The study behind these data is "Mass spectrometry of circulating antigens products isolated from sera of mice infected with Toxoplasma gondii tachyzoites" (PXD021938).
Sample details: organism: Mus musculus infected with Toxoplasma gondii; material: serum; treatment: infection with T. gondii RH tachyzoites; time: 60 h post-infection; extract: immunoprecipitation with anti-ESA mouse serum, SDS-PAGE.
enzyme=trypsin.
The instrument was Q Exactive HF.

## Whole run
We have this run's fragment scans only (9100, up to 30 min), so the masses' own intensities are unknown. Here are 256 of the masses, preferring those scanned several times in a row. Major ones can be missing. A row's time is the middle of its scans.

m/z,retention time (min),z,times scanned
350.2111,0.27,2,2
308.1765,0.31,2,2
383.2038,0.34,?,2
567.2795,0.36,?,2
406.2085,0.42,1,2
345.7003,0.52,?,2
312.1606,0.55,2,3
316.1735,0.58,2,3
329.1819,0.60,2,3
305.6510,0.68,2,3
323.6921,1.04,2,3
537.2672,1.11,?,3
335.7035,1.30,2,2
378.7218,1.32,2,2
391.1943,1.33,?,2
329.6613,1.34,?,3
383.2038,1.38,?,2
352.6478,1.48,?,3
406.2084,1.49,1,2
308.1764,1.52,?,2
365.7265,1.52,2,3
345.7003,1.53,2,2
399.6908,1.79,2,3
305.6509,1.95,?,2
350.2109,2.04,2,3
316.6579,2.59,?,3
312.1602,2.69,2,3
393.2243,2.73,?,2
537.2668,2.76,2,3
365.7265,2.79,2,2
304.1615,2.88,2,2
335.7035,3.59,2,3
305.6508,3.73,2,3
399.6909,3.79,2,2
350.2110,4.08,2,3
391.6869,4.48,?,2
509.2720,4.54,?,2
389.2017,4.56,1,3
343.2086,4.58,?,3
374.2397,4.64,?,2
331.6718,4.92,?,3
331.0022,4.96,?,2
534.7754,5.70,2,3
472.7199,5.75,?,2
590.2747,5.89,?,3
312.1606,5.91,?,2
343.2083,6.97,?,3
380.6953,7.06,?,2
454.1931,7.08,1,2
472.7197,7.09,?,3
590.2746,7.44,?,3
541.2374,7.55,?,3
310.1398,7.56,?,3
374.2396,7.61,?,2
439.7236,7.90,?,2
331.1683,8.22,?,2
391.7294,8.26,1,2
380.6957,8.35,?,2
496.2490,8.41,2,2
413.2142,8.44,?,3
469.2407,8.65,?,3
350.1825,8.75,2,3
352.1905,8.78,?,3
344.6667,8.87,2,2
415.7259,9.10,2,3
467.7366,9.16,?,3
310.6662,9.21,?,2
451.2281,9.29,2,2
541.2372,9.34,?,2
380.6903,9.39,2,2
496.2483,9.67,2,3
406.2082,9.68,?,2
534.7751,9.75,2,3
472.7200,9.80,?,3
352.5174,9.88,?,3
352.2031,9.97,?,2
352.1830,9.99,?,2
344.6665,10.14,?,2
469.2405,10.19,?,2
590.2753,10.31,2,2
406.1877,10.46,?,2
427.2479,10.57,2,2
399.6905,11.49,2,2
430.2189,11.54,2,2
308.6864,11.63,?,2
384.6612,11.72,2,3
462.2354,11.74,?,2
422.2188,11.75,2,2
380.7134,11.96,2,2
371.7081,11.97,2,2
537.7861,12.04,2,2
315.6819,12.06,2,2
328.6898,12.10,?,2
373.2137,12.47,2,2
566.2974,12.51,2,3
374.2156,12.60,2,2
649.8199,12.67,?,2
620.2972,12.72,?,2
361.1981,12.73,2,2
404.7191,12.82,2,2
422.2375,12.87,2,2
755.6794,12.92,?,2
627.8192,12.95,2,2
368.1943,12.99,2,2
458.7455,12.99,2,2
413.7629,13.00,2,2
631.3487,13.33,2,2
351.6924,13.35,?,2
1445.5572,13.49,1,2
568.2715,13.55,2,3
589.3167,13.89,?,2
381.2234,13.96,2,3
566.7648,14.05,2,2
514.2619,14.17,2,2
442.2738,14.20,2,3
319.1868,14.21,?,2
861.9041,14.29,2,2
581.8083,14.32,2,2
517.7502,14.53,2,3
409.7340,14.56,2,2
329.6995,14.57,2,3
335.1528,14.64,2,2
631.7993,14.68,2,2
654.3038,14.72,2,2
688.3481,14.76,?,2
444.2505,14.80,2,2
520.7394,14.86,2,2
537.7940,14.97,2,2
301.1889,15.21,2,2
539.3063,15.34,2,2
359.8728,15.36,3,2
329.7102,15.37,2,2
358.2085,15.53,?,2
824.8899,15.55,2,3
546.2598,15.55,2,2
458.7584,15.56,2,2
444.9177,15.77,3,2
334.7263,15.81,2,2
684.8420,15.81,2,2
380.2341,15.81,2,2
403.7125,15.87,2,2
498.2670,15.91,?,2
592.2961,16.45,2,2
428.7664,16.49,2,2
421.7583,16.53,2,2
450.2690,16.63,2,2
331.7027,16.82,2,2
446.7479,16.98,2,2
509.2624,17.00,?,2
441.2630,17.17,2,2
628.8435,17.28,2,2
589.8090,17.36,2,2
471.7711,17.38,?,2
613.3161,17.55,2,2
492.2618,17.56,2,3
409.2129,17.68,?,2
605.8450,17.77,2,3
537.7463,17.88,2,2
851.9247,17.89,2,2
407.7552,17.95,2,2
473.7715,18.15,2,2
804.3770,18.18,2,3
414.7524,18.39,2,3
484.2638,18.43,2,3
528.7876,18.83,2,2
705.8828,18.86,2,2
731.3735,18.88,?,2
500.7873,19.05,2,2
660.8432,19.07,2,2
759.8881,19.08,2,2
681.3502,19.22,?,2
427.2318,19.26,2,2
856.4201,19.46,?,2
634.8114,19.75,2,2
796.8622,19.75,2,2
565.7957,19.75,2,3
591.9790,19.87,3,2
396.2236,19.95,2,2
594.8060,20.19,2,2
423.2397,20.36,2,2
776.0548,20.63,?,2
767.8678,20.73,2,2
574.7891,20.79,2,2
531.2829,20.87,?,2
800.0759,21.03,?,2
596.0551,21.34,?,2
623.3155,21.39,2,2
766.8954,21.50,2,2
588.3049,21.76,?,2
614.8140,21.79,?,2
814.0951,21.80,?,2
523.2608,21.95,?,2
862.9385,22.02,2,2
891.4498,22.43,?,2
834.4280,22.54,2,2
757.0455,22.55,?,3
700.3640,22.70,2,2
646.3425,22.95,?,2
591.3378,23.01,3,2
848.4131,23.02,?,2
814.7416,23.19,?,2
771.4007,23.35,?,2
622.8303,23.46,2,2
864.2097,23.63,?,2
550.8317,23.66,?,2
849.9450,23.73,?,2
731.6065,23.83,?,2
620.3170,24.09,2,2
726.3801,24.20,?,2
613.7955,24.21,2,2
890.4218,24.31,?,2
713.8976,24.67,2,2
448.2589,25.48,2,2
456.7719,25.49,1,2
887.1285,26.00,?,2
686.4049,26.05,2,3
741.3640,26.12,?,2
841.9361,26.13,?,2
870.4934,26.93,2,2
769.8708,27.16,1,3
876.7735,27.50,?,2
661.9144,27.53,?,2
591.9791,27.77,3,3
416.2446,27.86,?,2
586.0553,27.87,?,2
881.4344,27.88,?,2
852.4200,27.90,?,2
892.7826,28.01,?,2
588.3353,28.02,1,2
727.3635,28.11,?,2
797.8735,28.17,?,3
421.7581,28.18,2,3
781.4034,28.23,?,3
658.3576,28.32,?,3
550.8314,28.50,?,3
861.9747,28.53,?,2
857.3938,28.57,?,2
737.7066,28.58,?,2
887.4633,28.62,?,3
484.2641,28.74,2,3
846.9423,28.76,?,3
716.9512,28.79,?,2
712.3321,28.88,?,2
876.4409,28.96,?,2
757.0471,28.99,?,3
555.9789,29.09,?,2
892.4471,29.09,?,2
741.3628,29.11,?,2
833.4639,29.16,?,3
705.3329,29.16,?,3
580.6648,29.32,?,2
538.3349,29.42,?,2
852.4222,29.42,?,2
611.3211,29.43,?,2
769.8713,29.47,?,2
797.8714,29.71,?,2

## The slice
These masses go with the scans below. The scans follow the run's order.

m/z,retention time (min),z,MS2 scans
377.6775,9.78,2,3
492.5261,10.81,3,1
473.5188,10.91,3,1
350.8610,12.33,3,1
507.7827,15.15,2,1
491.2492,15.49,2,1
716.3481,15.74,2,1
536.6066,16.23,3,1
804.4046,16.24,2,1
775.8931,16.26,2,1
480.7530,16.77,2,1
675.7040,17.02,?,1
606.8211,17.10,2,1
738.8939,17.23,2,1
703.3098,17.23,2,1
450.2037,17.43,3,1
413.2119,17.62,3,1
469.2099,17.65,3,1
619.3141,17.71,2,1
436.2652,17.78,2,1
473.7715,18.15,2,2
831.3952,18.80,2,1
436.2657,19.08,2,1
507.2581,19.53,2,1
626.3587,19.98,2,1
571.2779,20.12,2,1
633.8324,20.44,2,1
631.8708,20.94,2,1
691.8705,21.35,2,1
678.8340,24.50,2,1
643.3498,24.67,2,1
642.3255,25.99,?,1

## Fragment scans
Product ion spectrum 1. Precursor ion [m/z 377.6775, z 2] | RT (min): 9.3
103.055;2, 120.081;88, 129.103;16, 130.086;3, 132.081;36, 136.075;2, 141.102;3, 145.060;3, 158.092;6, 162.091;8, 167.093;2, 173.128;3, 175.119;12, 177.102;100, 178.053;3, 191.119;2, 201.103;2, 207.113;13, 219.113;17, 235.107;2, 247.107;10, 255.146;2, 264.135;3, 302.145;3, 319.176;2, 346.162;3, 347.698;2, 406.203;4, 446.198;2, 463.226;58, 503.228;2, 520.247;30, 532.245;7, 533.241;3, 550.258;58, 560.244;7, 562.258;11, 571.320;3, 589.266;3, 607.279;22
Explained peaks: 175.119 is y1; 319.176 is y3; 463.226 is y5; 520.247 is y6; 607.279 is y7; 235.107 is b2; 158.092 is y1-NH3; 302.145 is y3-NH3; 446.198 is y5-NH3; 589.266 is y7-H2O; 207.113 is a2; 264.135 is a3; 145.060 is internal SG; 120.081 is imm(F)
Ranked matches:
- FSGSGSGR 98%

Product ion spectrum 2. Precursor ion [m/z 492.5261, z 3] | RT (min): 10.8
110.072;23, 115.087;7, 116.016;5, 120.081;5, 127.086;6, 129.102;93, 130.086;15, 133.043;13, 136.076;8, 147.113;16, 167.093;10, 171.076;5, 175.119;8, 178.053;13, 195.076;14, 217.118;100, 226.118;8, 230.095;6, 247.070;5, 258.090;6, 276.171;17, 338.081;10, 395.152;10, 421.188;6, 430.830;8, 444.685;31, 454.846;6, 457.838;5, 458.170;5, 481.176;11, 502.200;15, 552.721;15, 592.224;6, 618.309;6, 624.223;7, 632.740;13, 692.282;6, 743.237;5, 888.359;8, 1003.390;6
Explained peaks: 147.113 is y1; 421.188 is y3; 888.359 is y7; 444.685 is y7^2+; 1003.390 is y8; 502.200 is y8^2+; 552.721 is y9^2+; 632.740 is y10^2+; 129.102 is y1-H2O; 130.086 is y1-NH3; 624.223 is y10-NH3^2+; 195.076 is b2-NH3; 110.072 is imm(H); 133.043 is imm(C(cam))
Ranked matches:
- NPC[+57.0215]TDGTH[+57.0215]DC[+57.0215]NK 55%
- NPC[+57.0215]TDGTHD[+57.0215]C[+57.0215]NK 15%
The peaks do not settle the modification site.

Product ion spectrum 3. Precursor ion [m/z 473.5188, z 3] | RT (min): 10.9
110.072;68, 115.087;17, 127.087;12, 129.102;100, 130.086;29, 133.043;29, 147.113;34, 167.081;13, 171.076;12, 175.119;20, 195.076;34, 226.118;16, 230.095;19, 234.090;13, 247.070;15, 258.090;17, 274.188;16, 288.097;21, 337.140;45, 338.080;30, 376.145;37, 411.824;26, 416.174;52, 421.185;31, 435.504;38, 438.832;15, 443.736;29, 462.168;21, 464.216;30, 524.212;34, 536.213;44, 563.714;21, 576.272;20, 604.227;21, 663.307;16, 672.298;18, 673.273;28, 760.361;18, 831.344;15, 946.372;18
Explained peaks: 147.113 is y1; 421.185 is y3; 536.213 is y4; 673.273 is y5; 337.140 is y5^2+; 831.344 is y7; 416.174 is y7^2+; 946.372 is y8; 524.212 is y9^2+; 604.227 is y10^2+; 435.504 is y11^3+; 129.102 is y1-H2O; 130.086 is y1-NH3; 195.076 is b2-NH3; 230.095 is internal PC[+57.0215]-CO; 258.090 is internal PC[+57.0215]; 110.072 is imm(H); 133.043 is imm(C(cam))
Ranked matches:
- NPC[+57.0215]TDGTHDC[+57.0215]NK 99%

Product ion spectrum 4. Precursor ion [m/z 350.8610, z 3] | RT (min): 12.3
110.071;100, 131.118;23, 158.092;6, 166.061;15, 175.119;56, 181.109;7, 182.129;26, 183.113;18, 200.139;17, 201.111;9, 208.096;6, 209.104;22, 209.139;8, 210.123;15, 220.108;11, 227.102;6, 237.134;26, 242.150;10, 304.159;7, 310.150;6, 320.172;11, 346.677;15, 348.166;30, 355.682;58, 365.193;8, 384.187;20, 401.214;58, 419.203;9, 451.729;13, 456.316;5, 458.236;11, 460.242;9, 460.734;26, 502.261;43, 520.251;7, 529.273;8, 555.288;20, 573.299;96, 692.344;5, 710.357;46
Explained peaks: nothing assigned
Ranked matches: unassigned

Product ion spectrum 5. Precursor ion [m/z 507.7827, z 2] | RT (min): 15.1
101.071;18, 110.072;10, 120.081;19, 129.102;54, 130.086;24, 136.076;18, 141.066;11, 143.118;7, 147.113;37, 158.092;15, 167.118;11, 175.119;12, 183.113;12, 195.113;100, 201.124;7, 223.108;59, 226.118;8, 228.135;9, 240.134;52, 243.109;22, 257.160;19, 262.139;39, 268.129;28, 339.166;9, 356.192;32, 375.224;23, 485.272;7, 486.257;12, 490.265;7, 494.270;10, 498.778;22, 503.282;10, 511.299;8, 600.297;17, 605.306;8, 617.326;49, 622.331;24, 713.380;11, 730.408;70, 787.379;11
Explained peaks: 147.113 is y1; 262.139 is y2; 375.224 is y3; 503.282 is y4; 617.326 is y5; 730.408 is y6; 129.102 is y1-H2O; 130.086 is y1-NH3; 485.272 is y4-H2O; 486.257 is y4-NH3; 600.297 is y5-NH3; 713.380 is y6-NH3; 268.129 is b2-NH3; 494.270 is b4-H2O; 622.331 is b5-H2O; 158.092 is a1; 257.160 is a2; 498.778 is precursor-H2O^2+; 228.135 is internal LN; 243.109 is internal NQ; 356.192 is internal LNQ; 101.071 is imm(Q)
Ranked matches:
- [+57.0215]-QVLNQIDK 75%

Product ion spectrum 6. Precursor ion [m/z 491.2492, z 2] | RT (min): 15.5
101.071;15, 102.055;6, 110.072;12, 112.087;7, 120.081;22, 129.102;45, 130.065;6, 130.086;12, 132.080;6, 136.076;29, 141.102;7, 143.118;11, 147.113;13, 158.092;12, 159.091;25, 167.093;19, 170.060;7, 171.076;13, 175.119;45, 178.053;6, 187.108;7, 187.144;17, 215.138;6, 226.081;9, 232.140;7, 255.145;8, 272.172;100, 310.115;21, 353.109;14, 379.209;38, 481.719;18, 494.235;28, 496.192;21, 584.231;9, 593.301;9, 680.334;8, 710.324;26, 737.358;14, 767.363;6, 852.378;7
Explained peaks: 175.119 is y1; 272.172 is y2; 767.363 is y5; 215.138 is b2; 710.324 is b5; 158.092 is y1-NH3; 255.145 is y2-NH3; 187.144 is a2; 496.192 is internal WH[+57.0215]D; 110.072 is imm(H); 112.087 is imm(R-NH3); 159.091 is imm(W)
Ranked matches:
- TLWH[+57.0215]DPR 25%
- TLWHD[+57.0215]PR 5%
The peaks do not settle the modification site.

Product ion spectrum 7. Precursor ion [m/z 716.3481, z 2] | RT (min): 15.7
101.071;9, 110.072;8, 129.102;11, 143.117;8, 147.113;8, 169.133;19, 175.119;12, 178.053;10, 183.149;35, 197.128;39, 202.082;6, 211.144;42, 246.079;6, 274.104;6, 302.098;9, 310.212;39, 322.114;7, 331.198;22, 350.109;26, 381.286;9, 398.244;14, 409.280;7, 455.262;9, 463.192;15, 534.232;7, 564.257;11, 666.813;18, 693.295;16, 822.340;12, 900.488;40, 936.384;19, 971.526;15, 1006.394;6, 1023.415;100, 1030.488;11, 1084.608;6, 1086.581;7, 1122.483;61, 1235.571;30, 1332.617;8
Explained peaks: 175.119 is y1; 564.257 is y4; 693.295 is y5; 822.340 is y6; 936.384 is y7; 1023.415 is y8; 1122.483 is y9; 1235.571 is y10; 1332.617 is y11; 666.813 is y11^2+; 197.128 is b2; 310.212 is b3; 409.280 is b4; 1006.394 is y8-NH3; 169.133 is a2; 381.286 is a4; 183.149 is internal PL-CO; 202.082 is internal SN; 211.144 is internal PL; 101.071 is imm(Q)
Ranked matches:
- VPLVSNEEC[+57.0215]QTR 99%

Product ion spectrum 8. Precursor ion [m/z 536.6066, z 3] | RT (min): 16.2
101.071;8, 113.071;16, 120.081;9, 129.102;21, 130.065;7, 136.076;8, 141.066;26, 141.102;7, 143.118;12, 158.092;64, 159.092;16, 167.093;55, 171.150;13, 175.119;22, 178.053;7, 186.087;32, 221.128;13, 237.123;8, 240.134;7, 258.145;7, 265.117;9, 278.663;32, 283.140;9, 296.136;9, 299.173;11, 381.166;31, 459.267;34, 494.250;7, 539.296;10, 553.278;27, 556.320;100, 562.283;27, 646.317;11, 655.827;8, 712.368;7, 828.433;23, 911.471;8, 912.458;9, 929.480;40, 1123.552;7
Explained peaks: 175.119 is y1; 459.267 is y4; 556.320 is y5; 278.663 is y5^2+; 828.433 is y8; 929.480 is y9; 1123.552 is y10; 562.283 is y10^2+; 186.087 is b2; 299.173 is b3; 539.296 is y5-NH3; 911.471 is y9-H2O; 912.458 is y9-NH3; 553.278 is y10-H2O^2+; 646.317 is y11-H2O^2+; 158.092 is a2; 283.140 is internal PGQ; 296.136 is internal H[+57.0215]T; 381.166 is internal WH[+57.0215]; 494.250 is internal LWH[+57.0215]; 101.071 is imm(Q); 159.092 is imm(W)
Ranked matches:
- NALWH[+57.0215]TGNTPGQVR 90%

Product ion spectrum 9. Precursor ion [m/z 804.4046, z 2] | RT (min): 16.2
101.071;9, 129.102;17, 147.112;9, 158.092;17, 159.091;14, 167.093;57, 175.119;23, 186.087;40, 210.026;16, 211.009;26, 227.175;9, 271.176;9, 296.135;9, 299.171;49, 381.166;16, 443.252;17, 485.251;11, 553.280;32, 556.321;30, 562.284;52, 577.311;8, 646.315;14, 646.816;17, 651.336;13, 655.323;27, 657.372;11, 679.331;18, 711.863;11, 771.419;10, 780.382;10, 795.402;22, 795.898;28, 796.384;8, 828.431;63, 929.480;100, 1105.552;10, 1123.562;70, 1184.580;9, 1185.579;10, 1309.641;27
The same neutral mass as scan 8, at another charge and at about the same time. The peaks in common include scan 8's b2, b3, y1, y5, y8, y9, y10 and y10^2+.
Explained peaks: 175.119 is y1; 556.321 is y5; 657.372 is y6; 828.431 is y8; 929.480 is y9; 1123.562 is y10; 562.284 is y10^2+; 1309.641 is y11; 655.323 is y11^2+; 711.863 is y12^2+; 186.087 is b2; 299.171 is b3; 485.251 is b4; 679.331 is b5; 780.382 is b6; 1105.552 is y10-H2O; 553.280 is y10-H2O^2+; 646.315 is y11-H2O^2+; 646.816 is y11-NH3^2+; 158.092 is a2; 271.176 is a3; 651.336 is a5; 795.402 is precursor-H2O^2+; 795.898 is precursor-NH3^2+; 296.135 is internal H[+57.0215]T; 381.166 is internal WH[+57.0215]; 101.071 is imm(Q); 159.091 is imm(W)
Ranked matches:
- NALWH[+57.0215]TGNTPGQVR 90%

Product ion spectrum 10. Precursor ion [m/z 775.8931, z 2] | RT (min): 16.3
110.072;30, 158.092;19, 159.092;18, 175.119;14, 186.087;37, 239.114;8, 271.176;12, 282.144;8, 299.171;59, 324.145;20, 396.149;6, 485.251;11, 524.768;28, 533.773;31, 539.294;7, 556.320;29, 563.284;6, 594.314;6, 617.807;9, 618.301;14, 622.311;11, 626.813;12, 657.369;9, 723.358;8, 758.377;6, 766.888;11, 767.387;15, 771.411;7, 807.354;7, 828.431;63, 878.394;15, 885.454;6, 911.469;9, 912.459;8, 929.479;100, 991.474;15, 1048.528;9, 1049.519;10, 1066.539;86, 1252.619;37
Compared with scan 9, the neutral mass is about 57.02 Da lighter. The peaks in common include scan 9's b2, b3, b4, y1, y5, y6, y8 and y9. Moved by the same mass, divided by the ion's charge: scan 9's b5 to 622.311, b6 to 723.358, y10 to 1066.539, y10^2+ to 533.773, y11 to 1252.619.
Explained peaks: 175.119 is y1; 556.320 is y5; 657.369 is y6; 771.411 is y7; 828.431 is y8; 929.479 is y9; 1066.539 is y10; 533.773 is y10^2+; 1252.619 is y11; 626.813 is y11^2+; 186.087 is b2; 299.171 is b3; 485.251 is b4; 622.311 is b5; 723.358 is b6; 539.294 is y5-NH3; 911.469 is y9-H2O; 912.459 is y9-NH3; 1048.528 is y10-H2O; 1049.519 is y10-NH3; 524.768 is y10-H2O^2+; 617.807 is y11-H2O^2+; 618.301 is y11-NH3^2+; 282.144 is b3-NH3; 158.092 is a2; 271.176 is a3; 594.314 is a5; 766.888 is precursor-H2O^2+; 767.387 is precursor-NH3^2+; 239.114 is internal HT; 324.145 is internal WH; 110.072 is imm(H); 159.092 is imm(W)
Ranked matches:
- NALWHTGNTPGQVR 99%

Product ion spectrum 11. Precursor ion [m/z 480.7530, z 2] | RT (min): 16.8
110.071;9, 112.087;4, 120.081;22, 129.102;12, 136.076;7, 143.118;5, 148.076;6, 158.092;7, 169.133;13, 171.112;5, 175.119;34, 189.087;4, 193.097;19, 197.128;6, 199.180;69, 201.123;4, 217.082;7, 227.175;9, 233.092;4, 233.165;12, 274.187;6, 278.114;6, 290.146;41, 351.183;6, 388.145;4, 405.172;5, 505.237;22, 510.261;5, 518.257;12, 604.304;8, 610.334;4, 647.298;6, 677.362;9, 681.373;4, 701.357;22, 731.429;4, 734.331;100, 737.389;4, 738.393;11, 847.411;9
Explained peaks: 175.119 is y1; 290.146 is y2; 405.172 is y3; 518.257 is y4; 647.298 is y5; 734.331 is y6; 847.411 is y7; 227.175 is b2; 158.092 is y1-NH3; 388.145 is y3-NH3; 199.180 is a2; 189.087 is internal SE-CO; 201.123 is internal IS; 217.082 is internal SE; 112.087 is imm(R-NH3)
Ranked matches:
- LISELDDR 99%

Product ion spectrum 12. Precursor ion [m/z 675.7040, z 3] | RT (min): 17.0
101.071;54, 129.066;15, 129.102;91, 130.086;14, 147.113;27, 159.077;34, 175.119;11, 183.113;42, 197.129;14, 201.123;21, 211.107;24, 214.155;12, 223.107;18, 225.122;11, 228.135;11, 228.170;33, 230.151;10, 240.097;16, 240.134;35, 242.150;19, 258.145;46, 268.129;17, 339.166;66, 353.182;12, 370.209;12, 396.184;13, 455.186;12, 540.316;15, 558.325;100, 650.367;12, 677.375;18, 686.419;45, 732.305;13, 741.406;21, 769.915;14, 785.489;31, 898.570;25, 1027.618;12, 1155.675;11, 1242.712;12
Explained peaks: 147.113 is y1; 558.325 is y6; 686.419 is y7; 785.489 is y8; 898.570 is y9; 1027.618 is y10; 228.135 is b2; 129.102 is y1-H2O; 130.086 is y1-NH3; 228.170 is y2-H2O; 540.316 is y6-H2O; 769.915 is y15-H2O^2+; 211.107 is b2-NH3; 339.166 is b3-NH3; 101.071 is a1; 129.066 is internal GA; 159.077 is internal AS; 214.155 is internal QL-CO; 240.134 is internal ASV-H2O; 242.150 is internal QL; 258.145 is internal ASV; 370.209 is internal QLQ
Ranked matches:
- QVQLQQSDAELVKPGASVK 90%

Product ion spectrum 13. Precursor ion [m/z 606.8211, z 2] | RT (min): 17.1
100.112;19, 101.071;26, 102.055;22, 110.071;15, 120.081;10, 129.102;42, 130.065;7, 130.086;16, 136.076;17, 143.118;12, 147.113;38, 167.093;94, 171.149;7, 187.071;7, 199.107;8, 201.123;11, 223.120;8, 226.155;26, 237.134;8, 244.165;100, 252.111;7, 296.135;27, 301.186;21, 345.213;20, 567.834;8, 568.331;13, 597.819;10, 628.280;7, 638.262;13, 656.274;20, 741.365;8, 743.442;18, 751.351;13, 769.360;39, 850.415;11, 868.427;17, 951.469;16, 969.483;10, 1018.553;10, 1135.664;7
Explained peaks: 147.113 is y1; 244.165 is y2; 345.213 is y3; 743.442 is y6; 1018.553 is y9; 296.135 is b2; 656.274 is b5; 769.360 is b6; 868.427 is b7; 969.483 is b8; 129.102 is y1-H2O; 130.086 is y1-NH3; 226.155 is y2-H2O; 638.262 is b5-H2O; 751.351 is b6-H2O; 850.415 is b7-H2O; 951.469 is b8-H2O; 167.093 is a1; 628.280 is a5; 741.365 is a6; 597.819 is precursor-H2O^2+; 199.107 is internal TP; 201.123 is internal VT; 110.071 is imm(H)
Ranked matches:
- [+57.0215]-HTSSWLVTPK 70%
- H[+57.0215]TSSWLVTPK 15%
The peaks do not settle the modification site.

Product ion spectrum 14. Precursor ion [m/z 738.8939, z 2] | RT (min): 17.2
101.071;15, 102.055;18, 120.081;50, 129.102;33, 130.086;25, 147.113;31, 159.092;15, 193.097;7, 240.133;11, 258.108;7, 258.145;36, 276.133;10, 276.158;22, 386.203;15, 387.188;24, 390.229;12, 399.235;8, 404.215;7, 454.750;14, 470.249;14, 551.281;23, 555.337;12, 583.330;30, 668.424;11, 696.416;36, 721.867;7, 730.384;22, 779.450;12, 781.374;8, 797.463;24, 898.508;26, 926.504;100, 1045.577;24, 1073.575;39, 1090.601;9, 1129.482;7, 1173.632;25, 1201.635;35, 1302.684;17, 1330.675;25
Explained peaks: 147.113 is y1; 276.158 is y2; 404.215 is y3; 551.281 is y4; 926.504 is b8; 1073.575 is b9; 1201.635 is b10; 1330.675 is b11; 129.102 is y1-H2O; 130.086 is y1-NH3; 258.145 is y2-H2O; 386.203 is y3-H2O; 387.188 is y3-NH3; 454.750 is b8-H2O^2+; 898.508 is a8; 1045.577 is a9; 1173.632 is a10; 1302.684 is a11; 730.384 is precursor-NH3^2+; 258.108 is internal QE; 276.133 is internal FQ; 101.071 is imm(Q); 102.055 is imm(E); 120.081 is imm(F)
Ranked matches:
- KIDQEGRVFQEK 70%

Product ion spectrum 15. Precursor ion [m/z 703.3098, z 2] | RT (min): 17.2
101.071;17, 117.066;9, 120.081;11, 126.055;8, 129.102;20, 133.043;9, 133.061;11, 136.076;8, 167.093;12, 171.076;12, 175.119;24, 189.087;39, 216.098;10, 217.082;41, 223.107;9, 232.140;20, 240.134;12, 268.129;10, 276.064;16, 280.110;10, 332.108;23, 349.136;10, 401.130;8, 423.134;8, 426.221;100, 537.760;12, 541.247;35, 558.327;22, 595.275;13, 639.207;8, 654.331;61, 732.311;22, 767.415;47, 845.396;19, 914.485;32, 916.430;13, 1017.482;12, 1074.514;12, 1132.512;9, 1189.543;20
Explained peaks: 175.119 is y1; 232.140 is y2; 426.221 is y3; 541.247 is y4; 654.331 is y5; 767.415 is y6; 914.485 is y7; 1074.514 is y8; 537.760 is y8^2+; 1189.543 is y9; 595.275 is y9^2+; 217.082 is b2; 332.108 is b3; 639.207 is b5; 189.087 is a2; 276.064 is internal DC[+57.0215]; 423.134 is internal DC[+57.0215]F; 120.081 is imm(F); 133.043 is imm(C(cam))
Ranked matches:
- SEDC[+57.0215]FILDH[+57.0215]GR 90%

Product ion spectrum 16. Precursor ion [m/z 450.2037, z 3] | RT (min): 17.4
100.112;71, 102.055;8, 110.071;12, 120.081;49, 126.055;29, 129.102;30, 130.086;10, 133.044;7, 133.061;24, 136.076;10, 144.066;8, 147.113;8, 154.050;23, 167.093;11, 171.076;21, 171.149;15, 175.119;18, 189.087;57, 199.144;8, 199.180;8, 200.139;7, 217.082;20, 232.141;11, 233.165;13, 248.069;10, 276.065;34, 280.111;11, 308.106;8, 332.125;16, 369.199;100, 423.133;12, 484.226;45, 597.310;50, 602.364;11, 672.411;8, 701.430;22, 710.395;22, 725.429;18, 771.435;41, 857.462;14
Against scan 15, this peptide measures about 57.02 Da lighter. Shared peaks include that scan's b2, y1 and y2. Shifted by that mass: that scan's y3 to 369.199, y4 to 484.226, y5 to 597.310, y6 to 710.395, y7 to 857.462.
Explained peaks: 175.119 is y1; 232.141 is y2; 369.199 is y3; 484.226 is y4; 597.310 is y5; 710.395 is y6; 857.462 is y7; 217.082 is b2; 189.087 is a2; 248.069 is internal DC[+57.0215]-CO; 276.065 is internal DC[+57.0215]; 280.111 is internal C[+57.0215]F-CO; 308.106 is internal C[+57.0215]F; 423.133 is internal DC[+57.0215]F; 102.055 is imm(E); 110.071 is imm(H); 120.081 is imm(F); 133.044 is imm(C(cam))
Ranked matches:
- SEDC[+57.0215]FILDHGR 99%

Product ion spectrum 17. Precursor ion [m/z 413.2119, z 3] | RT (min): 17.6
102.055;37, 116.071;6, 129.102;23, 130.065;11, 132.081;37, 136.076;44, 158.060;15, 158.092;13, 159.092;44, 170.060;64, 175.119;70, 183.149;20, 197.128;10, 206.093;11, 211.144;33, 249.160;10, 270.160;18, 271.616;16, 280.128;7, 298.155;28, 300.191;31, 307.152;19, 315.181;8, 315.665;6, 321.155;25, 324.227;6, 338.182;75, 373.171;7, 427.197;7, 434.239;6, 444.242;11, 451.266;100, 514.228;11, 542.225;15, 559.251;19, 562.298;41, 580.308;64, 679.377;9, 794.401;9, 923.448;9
Explained peaks: 175.119 is y1; 338.182 is y2; 451.266 is y3; 580.308 is y4; 679.377 is y5; 794.401 is y6; 923.448 is y7; 315.181 is b2; 158.092 is b2^2+; 559.251 is b4; 280.128 is b4^2+; 321.155 is y2-NH3; 434.239 is y3-NH3; 562.298 is y4-H2O; 298.155 is b2-NH3; 427.197 is b3-NH3; 542.225 is b4-NH3; 271.616 is b4-NH3^2+; 373.171 is internal KED; 102.055 is imm(E); 136.076 is imm(Y); 159.092 is imm(W)
Ranked matches:
- WKEDVELYR 99%

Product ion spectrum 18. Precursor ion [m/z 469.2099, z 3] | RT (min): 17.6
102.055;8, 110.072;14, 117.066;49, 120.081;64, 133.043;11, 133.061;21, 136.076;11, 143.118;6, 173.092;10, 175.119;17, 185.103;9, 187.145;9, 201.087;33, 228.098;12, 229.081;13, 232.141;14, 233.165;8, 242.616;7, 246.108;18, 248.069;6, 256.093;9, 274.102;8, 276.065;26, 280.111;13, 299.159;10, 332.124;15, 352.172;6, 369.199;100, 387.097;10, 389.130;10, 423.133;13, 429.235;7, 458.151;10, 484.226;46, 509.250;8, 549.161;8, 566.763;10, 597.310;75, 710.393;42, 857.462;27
Relative to scan 16, the neutral mass is about 57.02 Da heavier. Shared peaks include scan 16's y1, y2, y3, y4, y5, y6 and y7. Shifted by that mass: scan 16's b2 to 274.102.
Explained peaks: 175.119 is y1; 232.141 is y2; 369.199 is y3; 185.103 is y3^2+; 484.226 is y4; 242.616 is y4^2+; 597.310 is y5; 299.159 is y5^2+; 710.393 is y6; 857.462 is y7; 429.235 is y7^2+; 509.250 is y8^2+; 566.763 is y9^2+; 274.102 is b2; 389.130 is b3; 549.161 is b4; 352.172 is y3-NH3; 256.093 is b2-H2O; 117.066 is a1; 246.108 is a2; 248.069 is internal DC[+57.0215]-CO; 276.065 is internal DC[+57.0215]; 423.133 is internal DC[+57.0215]F; 102.055 is imm(E); 110.072 is imm(H); 120.081 is imm(F); 133.043 is imm(C(cam))
Ranked matches:
- [+57.0215]-SEDC[+57.0215]FILDHGR 70%

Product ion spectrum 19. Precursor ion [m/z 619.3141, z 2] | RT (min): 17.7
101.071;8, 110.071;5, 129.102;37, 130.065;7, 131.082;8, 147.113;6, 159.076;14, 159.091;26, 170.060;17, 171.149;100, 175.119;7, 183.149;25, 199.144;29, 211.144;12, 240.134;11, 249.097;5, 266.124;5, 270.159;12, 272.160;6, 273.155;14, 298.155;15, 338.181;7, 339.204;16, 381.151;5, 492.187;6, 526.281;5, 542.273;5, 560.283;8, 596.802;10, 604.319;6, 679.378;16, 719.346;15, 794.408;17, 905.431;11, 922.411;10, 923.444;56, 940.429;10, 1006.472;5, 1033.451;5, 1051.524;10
The same neutral mass as scan 17, at another charge and at about the same time. The peaks in common include that scan's y1, y2, y5, y6 and y7.
Explained peaks: 175.119 is y1; 338.181 is y2; 679.378 is y5; 794.408 is y6; 923.444 is y7; 1051.524 is y8; 526.281 is y8^2+; 905.431 is y7-H2O; 298.155 is b2-NH3; 159.091 is imm(W)
Ranked matches:
- WKEDVELYR 99%

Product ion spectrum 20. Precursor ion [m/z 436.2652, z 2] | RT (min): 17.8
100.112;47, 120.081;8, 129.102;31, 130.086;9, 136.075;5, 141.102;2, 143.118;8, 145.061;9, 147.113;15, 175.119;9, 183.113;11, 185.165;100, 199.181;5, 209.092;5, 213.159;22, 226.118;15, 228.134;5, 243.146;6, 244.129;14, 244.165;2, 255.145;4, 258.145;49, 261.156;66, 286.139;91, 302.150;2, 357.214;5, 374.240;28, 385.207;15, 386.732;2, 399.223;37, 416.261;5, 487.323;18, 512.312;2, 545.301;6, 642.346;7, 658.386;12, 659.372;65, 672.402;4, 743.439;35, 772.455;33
Explained peaks: 147.113 is y1; 261.156 is y2; 374.240 is y3; 487.323 is y4; 244.165 is y4^2+; 659.372 is y5; 772.455 is y6; 386.732 is y6^2+; 213.159 is b2; 385.207 is b3; 129.102 is y1-H2O; 130.086 is y1-NH3; 243.146 is y2-H2O; 244.129 is y2-NH3; 642.346 is y5-NH3; 185.165 is a2; 357.214 is a3; 228.134 is internal IN; 258.145 is internal LD[+57.0215]-CO; 286.139 is internal LD[+57.0215]; 399.223 is internal LD[+57.0215]L
Ranked matches:
- VLD[+57.0215]LINK 90%

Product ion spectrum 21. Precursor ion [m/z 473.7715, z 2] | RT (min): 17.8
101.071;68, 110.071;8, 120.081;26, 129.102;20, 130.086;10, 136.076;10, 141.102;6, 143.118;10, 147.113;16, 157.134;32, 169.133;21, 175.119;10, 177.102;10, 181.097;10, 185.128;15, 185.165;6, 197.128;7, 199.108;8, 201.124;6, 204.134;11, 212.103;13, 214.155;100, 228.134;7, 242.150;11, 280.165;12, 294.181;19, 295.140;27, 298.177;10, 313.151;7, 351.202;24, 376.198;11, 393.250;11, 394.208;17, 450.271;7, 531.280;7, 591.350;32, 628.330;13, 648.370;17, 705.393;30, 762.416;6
Explained peaks: 147.113 is y1; 294.181 is y2; 393.250 is y3; 591.350 is y5; 705.393 is y6; 242.150 is b2; 129.102 is y1-H2O; 130.086 is y1-NH3; 101.071 is a1; 214.155 is a2; 181.097 is internal PT-H2O; 199.108 is internal PT; 201.124 is internal TV; 212.103 is internal NP; 228.134 is internal LN; 280.165 is internal PTV-H2O; 295.140 is internal NPT-H2O; 298.177 is internal PTV; 313.151 is internal NPT; 120.081 is imm(F)
Ranked matches:
- [+57.0215]-ALNPTVFK 65%

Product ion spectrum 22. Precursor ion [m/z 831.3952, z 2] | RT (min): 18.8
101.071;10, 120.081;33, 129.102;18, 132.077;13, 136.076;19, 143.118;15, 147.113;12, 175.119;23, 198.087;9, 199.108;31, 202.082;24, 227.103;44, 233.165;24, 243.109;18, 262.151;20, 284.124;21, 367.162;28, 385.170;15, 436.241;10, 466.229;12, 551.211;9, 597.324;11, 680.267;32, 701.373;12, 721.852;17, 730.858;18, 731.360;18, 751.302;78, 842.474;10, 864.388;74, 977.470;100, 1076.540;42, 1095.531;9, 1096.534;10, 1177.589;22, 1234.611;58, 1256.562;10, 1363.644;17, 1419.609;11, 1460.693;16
Explained peaks: 175.119 is y1; 262.151 is y2; 680.267 is y5; 751.302 is y6; 864.388 is y7; 977.470 is y8; 1076.540 is y9; 1177.589 is y10; 1234.611 is y11; 1363.644 is y12; 1460.693 is y13; 730.858 is y13^2+; 202.082 is b2; 721.852 is y13-H2O^2+; 199.108 is internal PE-CO; 227.103 is internal PE; 284.124 is internal PEG; 385.170 is internal PEGT; 597.324 is internal PEGTVL; 731.360 is y13^2+ isotope
Ranked matches:
- SNPEGTVLLAC[+57.0215]EESR 99%

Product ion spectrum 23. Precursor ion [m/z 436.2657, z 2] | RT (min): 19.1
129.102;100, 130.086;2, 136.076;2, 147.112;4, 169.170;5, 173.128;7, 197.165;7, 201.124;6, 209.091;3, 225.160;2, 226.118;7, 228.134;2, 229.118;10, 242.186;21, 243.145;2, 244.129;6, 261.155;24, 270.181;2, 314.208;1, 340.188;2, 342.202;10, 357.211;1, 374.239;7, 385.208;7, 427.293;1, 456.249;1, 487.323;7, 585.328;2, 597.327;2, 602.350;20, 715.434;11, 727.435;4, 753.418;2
The same precursor as scan 20. A modification may sit on another residue here, which would move the fragments between the two sites. The peaks in common include scan 20's b3, y1, y2, y3 and y4.
Explained peaks: 147.112 is y1; 261.155 is y2; 374.239 is y3; 487.323 is y4; 602.350 is y5; 715.434 is y6; 270.181 is b2; 385.208 is b3; 130.086 is y1-NH3; 243.145 is y2-H2O; 244.129 is y2-NH3; 585.328 is y5-NH3; 129.102 is a1; 242.186 is a2; 357.211 is a3; 201.124 is internal LD-CO; 228.134 is internal IN; 229.118 is internal LD; 342.202 is internal LDL
Ranked matches:
- [+57.0215]-VLDLINK 90%

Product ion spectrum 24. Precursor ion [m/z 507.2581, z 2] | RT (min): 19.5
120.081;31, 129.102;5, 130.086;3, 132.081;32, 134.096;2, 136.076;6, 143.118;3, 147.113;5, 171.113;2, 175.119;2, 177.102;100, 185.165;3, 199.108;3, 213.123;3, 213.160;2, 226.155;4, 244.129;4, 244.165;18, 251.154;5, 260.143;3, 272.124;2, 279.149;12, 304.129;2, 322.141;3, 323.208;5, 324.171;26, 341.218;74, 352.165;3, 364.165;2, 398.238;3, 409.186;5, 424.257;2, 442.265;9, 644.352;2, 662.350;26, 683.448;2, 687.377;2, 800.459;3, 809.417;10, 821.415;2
Explained peaks: 147.113 is y1; 244.165 is y2; 341.218 is y3; 442.265 is y4; 662.350 is y6; 809.417 is y7; 352.165 is b2; 409.186 is b3; 129.102 is y1-H2O; 130.086 is y1-NH3; 226.155 is y2-H2O; 323.208 is y3-H2O; 424.257 is y4-H2O; 213.123 is y4-NH3^2+; 177.102 is a1; 324.171 is a2; 171.113 is internal TP-CO; 199.108 is internal TP; 304.129 is internal GYT-H2O; 322.141 is internal GYT; 120.081 is imm(F); 136.076 is imm(Y)
Ranked matches:
- [+57.0215]-FFGYTPPK 90%

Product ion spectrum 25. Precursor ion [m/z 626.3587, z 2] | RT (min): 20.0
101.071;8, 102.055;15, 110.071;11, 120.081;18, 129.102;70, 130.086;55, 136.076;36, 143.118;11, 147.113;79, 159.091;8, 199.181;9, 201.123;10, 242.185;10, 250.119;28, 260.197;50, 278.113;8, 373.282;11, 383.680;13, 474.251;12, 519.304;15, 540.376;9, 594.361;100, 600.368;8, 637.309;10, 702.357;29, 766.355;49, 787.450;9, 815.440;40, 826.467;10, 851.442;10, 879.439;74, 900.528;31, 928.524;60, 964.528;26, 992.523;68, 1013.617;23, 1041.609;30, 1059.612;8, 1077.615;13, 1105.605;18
Explained peaks: 147.113 is y1; 260.197 is y2; 373.282 is y3; 474.251 is b4; 637.309 is b5; 766.355 is b6; 383.680 is b6^2+; 879.439 is b7; 992.523 is b8; 1105.605 is b9; 129.102 is y1-H2O; 130.086 is y1-NH3; 242.185 is y2-H2O; 702.357 is b6-CH4SO; 815.440 is b7-CH4SO; 928.524 is b8-CH4SO; 1041.609 is b9-CH4SO; 851.442 is a7; 964.528 is a8; 1077.615 is a9; 594.361 is precursor-CH4SO^2+; 102.055 is imm(E); 136.076 is imm(Y)
Ranked matches:
- RLGM[+15.9949]YELLLK 99%

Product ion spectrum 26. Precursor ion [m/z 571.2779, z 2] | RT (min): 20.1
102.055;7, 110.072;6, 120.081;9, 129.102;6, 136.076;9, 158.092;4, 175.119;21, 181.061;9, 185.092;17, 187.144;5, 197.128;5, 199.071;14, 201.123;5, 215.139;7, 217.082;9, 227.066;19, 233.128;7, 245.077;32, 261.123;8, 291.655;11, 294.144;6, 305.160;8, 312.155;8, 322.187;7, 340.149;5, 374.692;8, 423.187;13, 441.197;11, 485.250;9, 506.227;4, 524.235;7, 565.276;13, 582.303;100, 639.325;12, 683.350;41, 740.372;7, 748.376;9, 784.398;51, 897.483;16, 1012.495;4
Explained peaks: 175.119 is y1; 322.187 is y2; 485.250 is y3; 582.303 is y4; 291.655 is y4^2+; 683.350 is y5; 784.398 is y6; 897.483 is y7; 245.077 is b2; 158.092 is y1-NH3; 305.160 is y2-NH3; 565.276 is y4-NH3; 227.066 is b2-H2O; 340.149 is b3-H2O; 441.197 is b4-H2O; 102.055 is a1; 217.082 is a2; 187.144 is internal LT-CO; 197.128 is internal LT-H2O; 215.139 is internal LT; 233.128 is internal PY-CO; 261.123 is internal PY; 120.081 is imm(F); 136.076 is imm(Y)
Ranked matches:
- EDLTTPYFR 99%

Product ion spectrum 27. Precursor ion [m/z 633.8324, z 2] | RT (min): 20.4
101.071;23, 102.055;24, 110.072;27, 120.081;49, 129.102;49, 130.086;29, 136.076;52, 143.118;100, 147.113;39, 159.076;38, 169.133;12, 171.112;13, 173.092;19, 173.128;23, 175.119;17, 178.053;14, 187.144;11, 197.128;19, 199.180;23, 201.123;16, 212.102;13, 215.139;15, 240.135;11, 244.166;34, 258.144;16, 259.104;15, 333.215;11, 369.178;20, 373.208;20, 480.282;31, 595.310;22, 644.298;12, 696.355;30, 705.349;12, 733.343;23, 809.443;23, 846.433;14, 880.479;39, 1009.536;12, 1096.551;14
Explained peaks: 147.113 is y1; 333.215 is y3; 480.282 is y4; 595.310 is y5; 696.355 is y6; 809.443 is y7; 880.479 is y8; 1009.536 is y9; 1096.551 is y10; 171.112 is b1; 258.144 is b2; 129.102 is y1-H2O; 130.086 is y1-NH3; 240.135 is b2-H2O; 369.178 is b3-H2O; 143.118 is a1; 187.144 is internal LT-CO; 197.128 is internal LT-H2O; 215.139 is internal LT; 102.055 is imm(E); 120.081 is imm(F)
Ranked matches:
- [+57.0215]-LSEALTDFSVK 85%

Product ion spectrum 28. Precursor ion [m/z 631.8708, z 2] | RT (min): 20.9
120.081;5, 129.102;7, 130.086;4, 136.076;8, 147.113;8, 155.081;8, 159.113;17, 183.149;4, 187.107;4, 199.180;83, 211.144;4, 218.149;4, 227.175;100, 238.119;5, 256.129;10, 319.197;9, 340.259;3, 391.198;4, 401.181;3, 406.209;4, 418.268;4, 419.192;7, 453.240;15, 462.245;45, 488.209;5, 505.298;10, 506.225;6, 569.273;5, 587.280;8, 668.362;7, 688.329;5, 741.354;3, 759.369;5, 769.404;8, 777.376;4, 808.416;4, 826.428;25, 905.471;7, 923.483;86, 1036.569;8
Explained peaks: 147.113 is y1; 218.149 is y2; 319.197 is y3; 418.268 is y4; 505.298 is y5; 668.362 is y6; 769.404 is y7; 826.428 is y8; 923.483 is y9; 462.245 is y9^2+; 1036.569 is y10; 227.175 is b2; 340.259 is b3; 129.102 is y1-H2O; 130.086 is y1-NH3; 808.416 is y8-H2O; 905.471 is y9-H2O; 453.240 is y9-H2O^2+; 199.180 is a2; 155.081 is internal PG; 159.113 is internal SV-CO; 183.149 is internal LP-CO; 187.107 is internal SV; 211.144 is internal LP; 238.119 is internal PGT-H2O; 256.129 is internal PGT; 419.192 is internal PGTY; 506.225 is internal PGTYS; 136.076 is imm(Y)
Ranked matches:
- LLLPGTYSVTAK 99%

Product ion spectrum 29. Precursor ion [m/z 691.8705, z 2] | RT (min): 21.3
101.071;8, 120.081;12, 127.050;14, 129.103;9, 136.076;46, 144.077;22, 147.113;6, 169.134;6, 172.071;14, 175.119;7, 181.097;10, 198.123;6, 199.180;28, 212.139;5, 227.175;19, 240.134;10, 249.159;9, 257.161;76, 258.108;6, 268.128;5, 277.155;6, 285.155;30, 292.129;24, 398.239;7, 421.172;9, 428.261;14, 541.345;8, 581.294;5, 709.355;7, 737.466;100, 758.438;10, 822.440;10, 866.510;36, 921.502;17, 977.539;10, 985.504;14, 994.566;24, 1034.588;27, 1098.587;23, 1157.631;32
Explained peaks: 147.113 is y1; 581.294 is y5; 709.355 is y6; 822.440 is y7; 985.504 is y8; 1098.587 is y9; 172.071 is b1; 285.155 is b2; 398.239 is b3; 129.103 is y1-H2O; 758.438 is y7-CH4SO; 921.502 is y8-CH4SO; 1034.588 is y9-CH4SO; 268.128 is b2-NH3; 144.077 is a1; 257.161 is a2; 101.071 is imm(Q); 136.076 is imm(Y)
Ranked matches:
- [+57.0215]-NILYLQM[+15.9949]SSLK 80%

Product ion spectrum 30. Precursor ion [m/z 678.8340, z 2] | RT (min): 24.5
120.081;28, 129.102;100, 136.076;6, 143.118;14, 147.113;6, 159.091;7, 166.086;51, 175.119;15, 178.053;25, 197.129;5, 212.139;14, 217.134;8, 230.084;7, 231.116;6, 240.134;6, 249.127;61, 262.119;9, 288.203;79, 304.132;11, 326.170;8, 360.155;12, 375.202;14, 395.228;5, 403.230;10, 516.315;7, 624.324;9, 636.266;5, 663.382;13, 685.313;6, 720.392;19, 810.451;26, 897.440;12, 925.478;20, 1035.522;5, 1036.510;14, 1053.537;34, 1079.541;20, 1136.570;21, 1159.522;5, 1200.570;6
Explained peaks: 175.119 is y1; 288.203 is y2; 403.230 is y3; 516.315 is y4; 663.382 is y5; 810.451 is y6; 925.478 is y7; 1053.537 is y8; 1200.570 is y9; 304.132 is b2; 1035.522 is y8-H2O; 1036.510 is y8-NH3; 1136.570 is y9-CH4SO; 240.134 is b2-CH4SO; 129.102 is a1; 120.081 is imm(F)
Ranked matches:
- [+57.0215]-VM[+15.9949]QDFFIDLR 85%

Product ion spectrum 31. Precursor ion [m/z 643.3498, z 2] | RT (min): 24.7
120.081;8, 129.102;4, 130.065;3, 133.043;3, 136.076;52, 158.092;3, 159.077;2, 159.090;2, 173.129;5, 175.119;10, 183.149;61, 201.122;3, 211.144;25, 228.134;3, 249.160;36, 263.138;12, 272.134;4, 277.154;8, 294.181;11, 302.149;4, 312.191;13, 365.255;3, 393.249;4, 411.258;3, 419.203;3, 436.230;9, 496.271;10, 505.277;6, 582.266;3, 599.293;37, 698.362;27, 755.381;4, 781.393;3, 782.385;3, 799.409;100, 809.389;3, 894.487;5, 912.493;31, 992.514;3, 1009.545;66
Explained peaks: 175.119 is y1; 436.230 is y3; 599.293 is y4; 698.362 is y5; 799.409 is y6; 912.493 is y7; 1009.545 is y8; 505.277 is y8^2+; 277.154 is b2; 158.092 is y1-NH3; 272.134 is y2-NH3; 419.203 is y3-NH3; 582.266 is y4-NH3; 781.393 is y6-H2O; 782.385 is y6-NH3; 894.487 is y7-H2O; 992.514 is y8-NH3; 496.271 is y8-H2O^2+; 249.160 is a2; 173.129 is internal TV-CO; 183.149 is internal PL-CO; 201.122 is internal TV; 211.144 is internal PL; 263.138 is internal VY; 294.181 is internal PLT-H2O; 312.191 is internal PLT; 411.258 is internal PLTV; 120.081 is imm(F); 136.076 is imm(Y)
Ranked matches:
- LYPLTVYFNR 99%

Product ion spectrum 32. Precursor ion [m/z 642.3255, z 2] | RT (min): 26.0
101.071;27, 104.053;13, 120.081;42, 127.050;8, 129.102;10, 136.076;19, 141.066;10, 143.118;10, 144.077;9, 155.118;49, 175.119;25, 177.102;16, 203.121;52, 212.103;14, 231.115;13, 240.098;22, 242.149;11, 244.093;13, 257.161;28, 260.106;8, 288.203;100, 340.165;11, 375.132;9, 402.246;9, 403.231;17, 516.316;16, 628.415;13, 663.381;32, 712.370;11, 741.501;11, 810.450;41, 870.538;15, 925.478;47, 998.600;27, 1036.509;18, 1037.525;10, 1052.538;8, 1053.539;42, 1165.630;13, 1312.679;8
Relative to scan 30, this peptide measures about 73.02 Da lighter. Recurring here: that scan's y1, y2, y3, y4, y5, y6, y7 and y8. Moved by the same mass: that scan's b2 to 231.115.
Explained peaks: 175.119 is y1; 288.203 is y2; 403.231 is y3; 516.316 is y4; 663.381 is y5; 810.450 is y6; 925.478 is y7; 1053.539 is y8; 231.115 is b2; 1036.509 is y8-NH3; 203.121 is a2; 244.093 is internal QD; 260.106 is internal MQ; 375.132 is internal MQD; 101.071 is imm(Q); 104.053 is imm(M); 120.081 is imm(F)
Ranked matches:
- VMQDFFIDLR 99%

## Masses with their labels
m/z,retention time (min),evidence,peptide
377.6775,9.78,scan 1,FSGSGSGR
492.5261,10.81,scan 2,NPC[+57.0215]TDGTH[+57.0215]DC[+57.0215]NK (uncertain)
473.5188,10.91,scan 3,NPC[+57.0215]TDGTHDC[+57.0215]NK
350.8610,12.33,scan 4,unknown
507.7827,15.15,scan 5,[+57.0215]-QVLNQIDK (uncertain)
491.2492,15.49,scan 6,TLWH[+57.0215]DPR (only a guess)
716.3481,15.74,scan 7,VPLVSNEEC[+57.0215]QTR
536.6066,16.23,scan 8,NALWH[+57.0215]TGNTPGQVR
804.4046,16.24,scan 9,NALWH[+57.0215]TGNTPGQVR
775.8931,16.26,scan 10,NALWHTGNTPGQVR
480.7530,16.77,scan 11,LISELDDR
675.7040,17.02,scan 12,QVQLQQSDAELVKPGASVK
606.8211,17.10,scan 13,[+57.0215]-HTSSWLVTPK (site uncertain)
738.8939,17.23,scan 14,KIDQEGRVFQEK (uncertain)
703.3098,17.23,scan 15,SEDC[+57.0215]FILDH[+57.0215]GR
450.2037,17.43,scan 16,SEDC[+57.0215]FILDHGR
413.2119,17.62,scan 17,WKEDVELYR
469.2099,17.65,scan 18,[+57.0215]-SEDC[+57.0215]FILDHGR (uncertain)
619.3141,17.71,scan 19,WKEDVELYR
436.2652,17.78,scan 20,VLD[+57.0215]LINK
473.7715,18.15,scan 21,[+57.0215]-ALNPTVFK (uncertain)
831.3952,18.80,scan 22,SNPEGTVLLAC[+57.0215]EESR
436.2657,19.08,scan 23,[+57.0215]-VLDLINK
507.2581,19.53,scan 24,[+57.0215]-FFGYTPPK
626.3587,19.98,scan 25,RLGM[+15.9949]YELLLK
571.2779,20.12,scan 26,EDLTTPYFR
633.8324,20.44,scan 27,[+57.0215]-LSEALTDFSVK
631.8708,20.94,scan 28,LLLPGTYSVTAK
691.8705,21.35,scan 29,[+57.0215]-NILYLQM[+15.9949]SSLK (uncertain)
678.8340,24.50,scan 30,[+57.0215]-VM[+15.9949]QDFFIDLR
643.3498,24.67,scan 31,LYPLTVYFNR
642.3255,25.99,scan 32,VMQDFFIDLR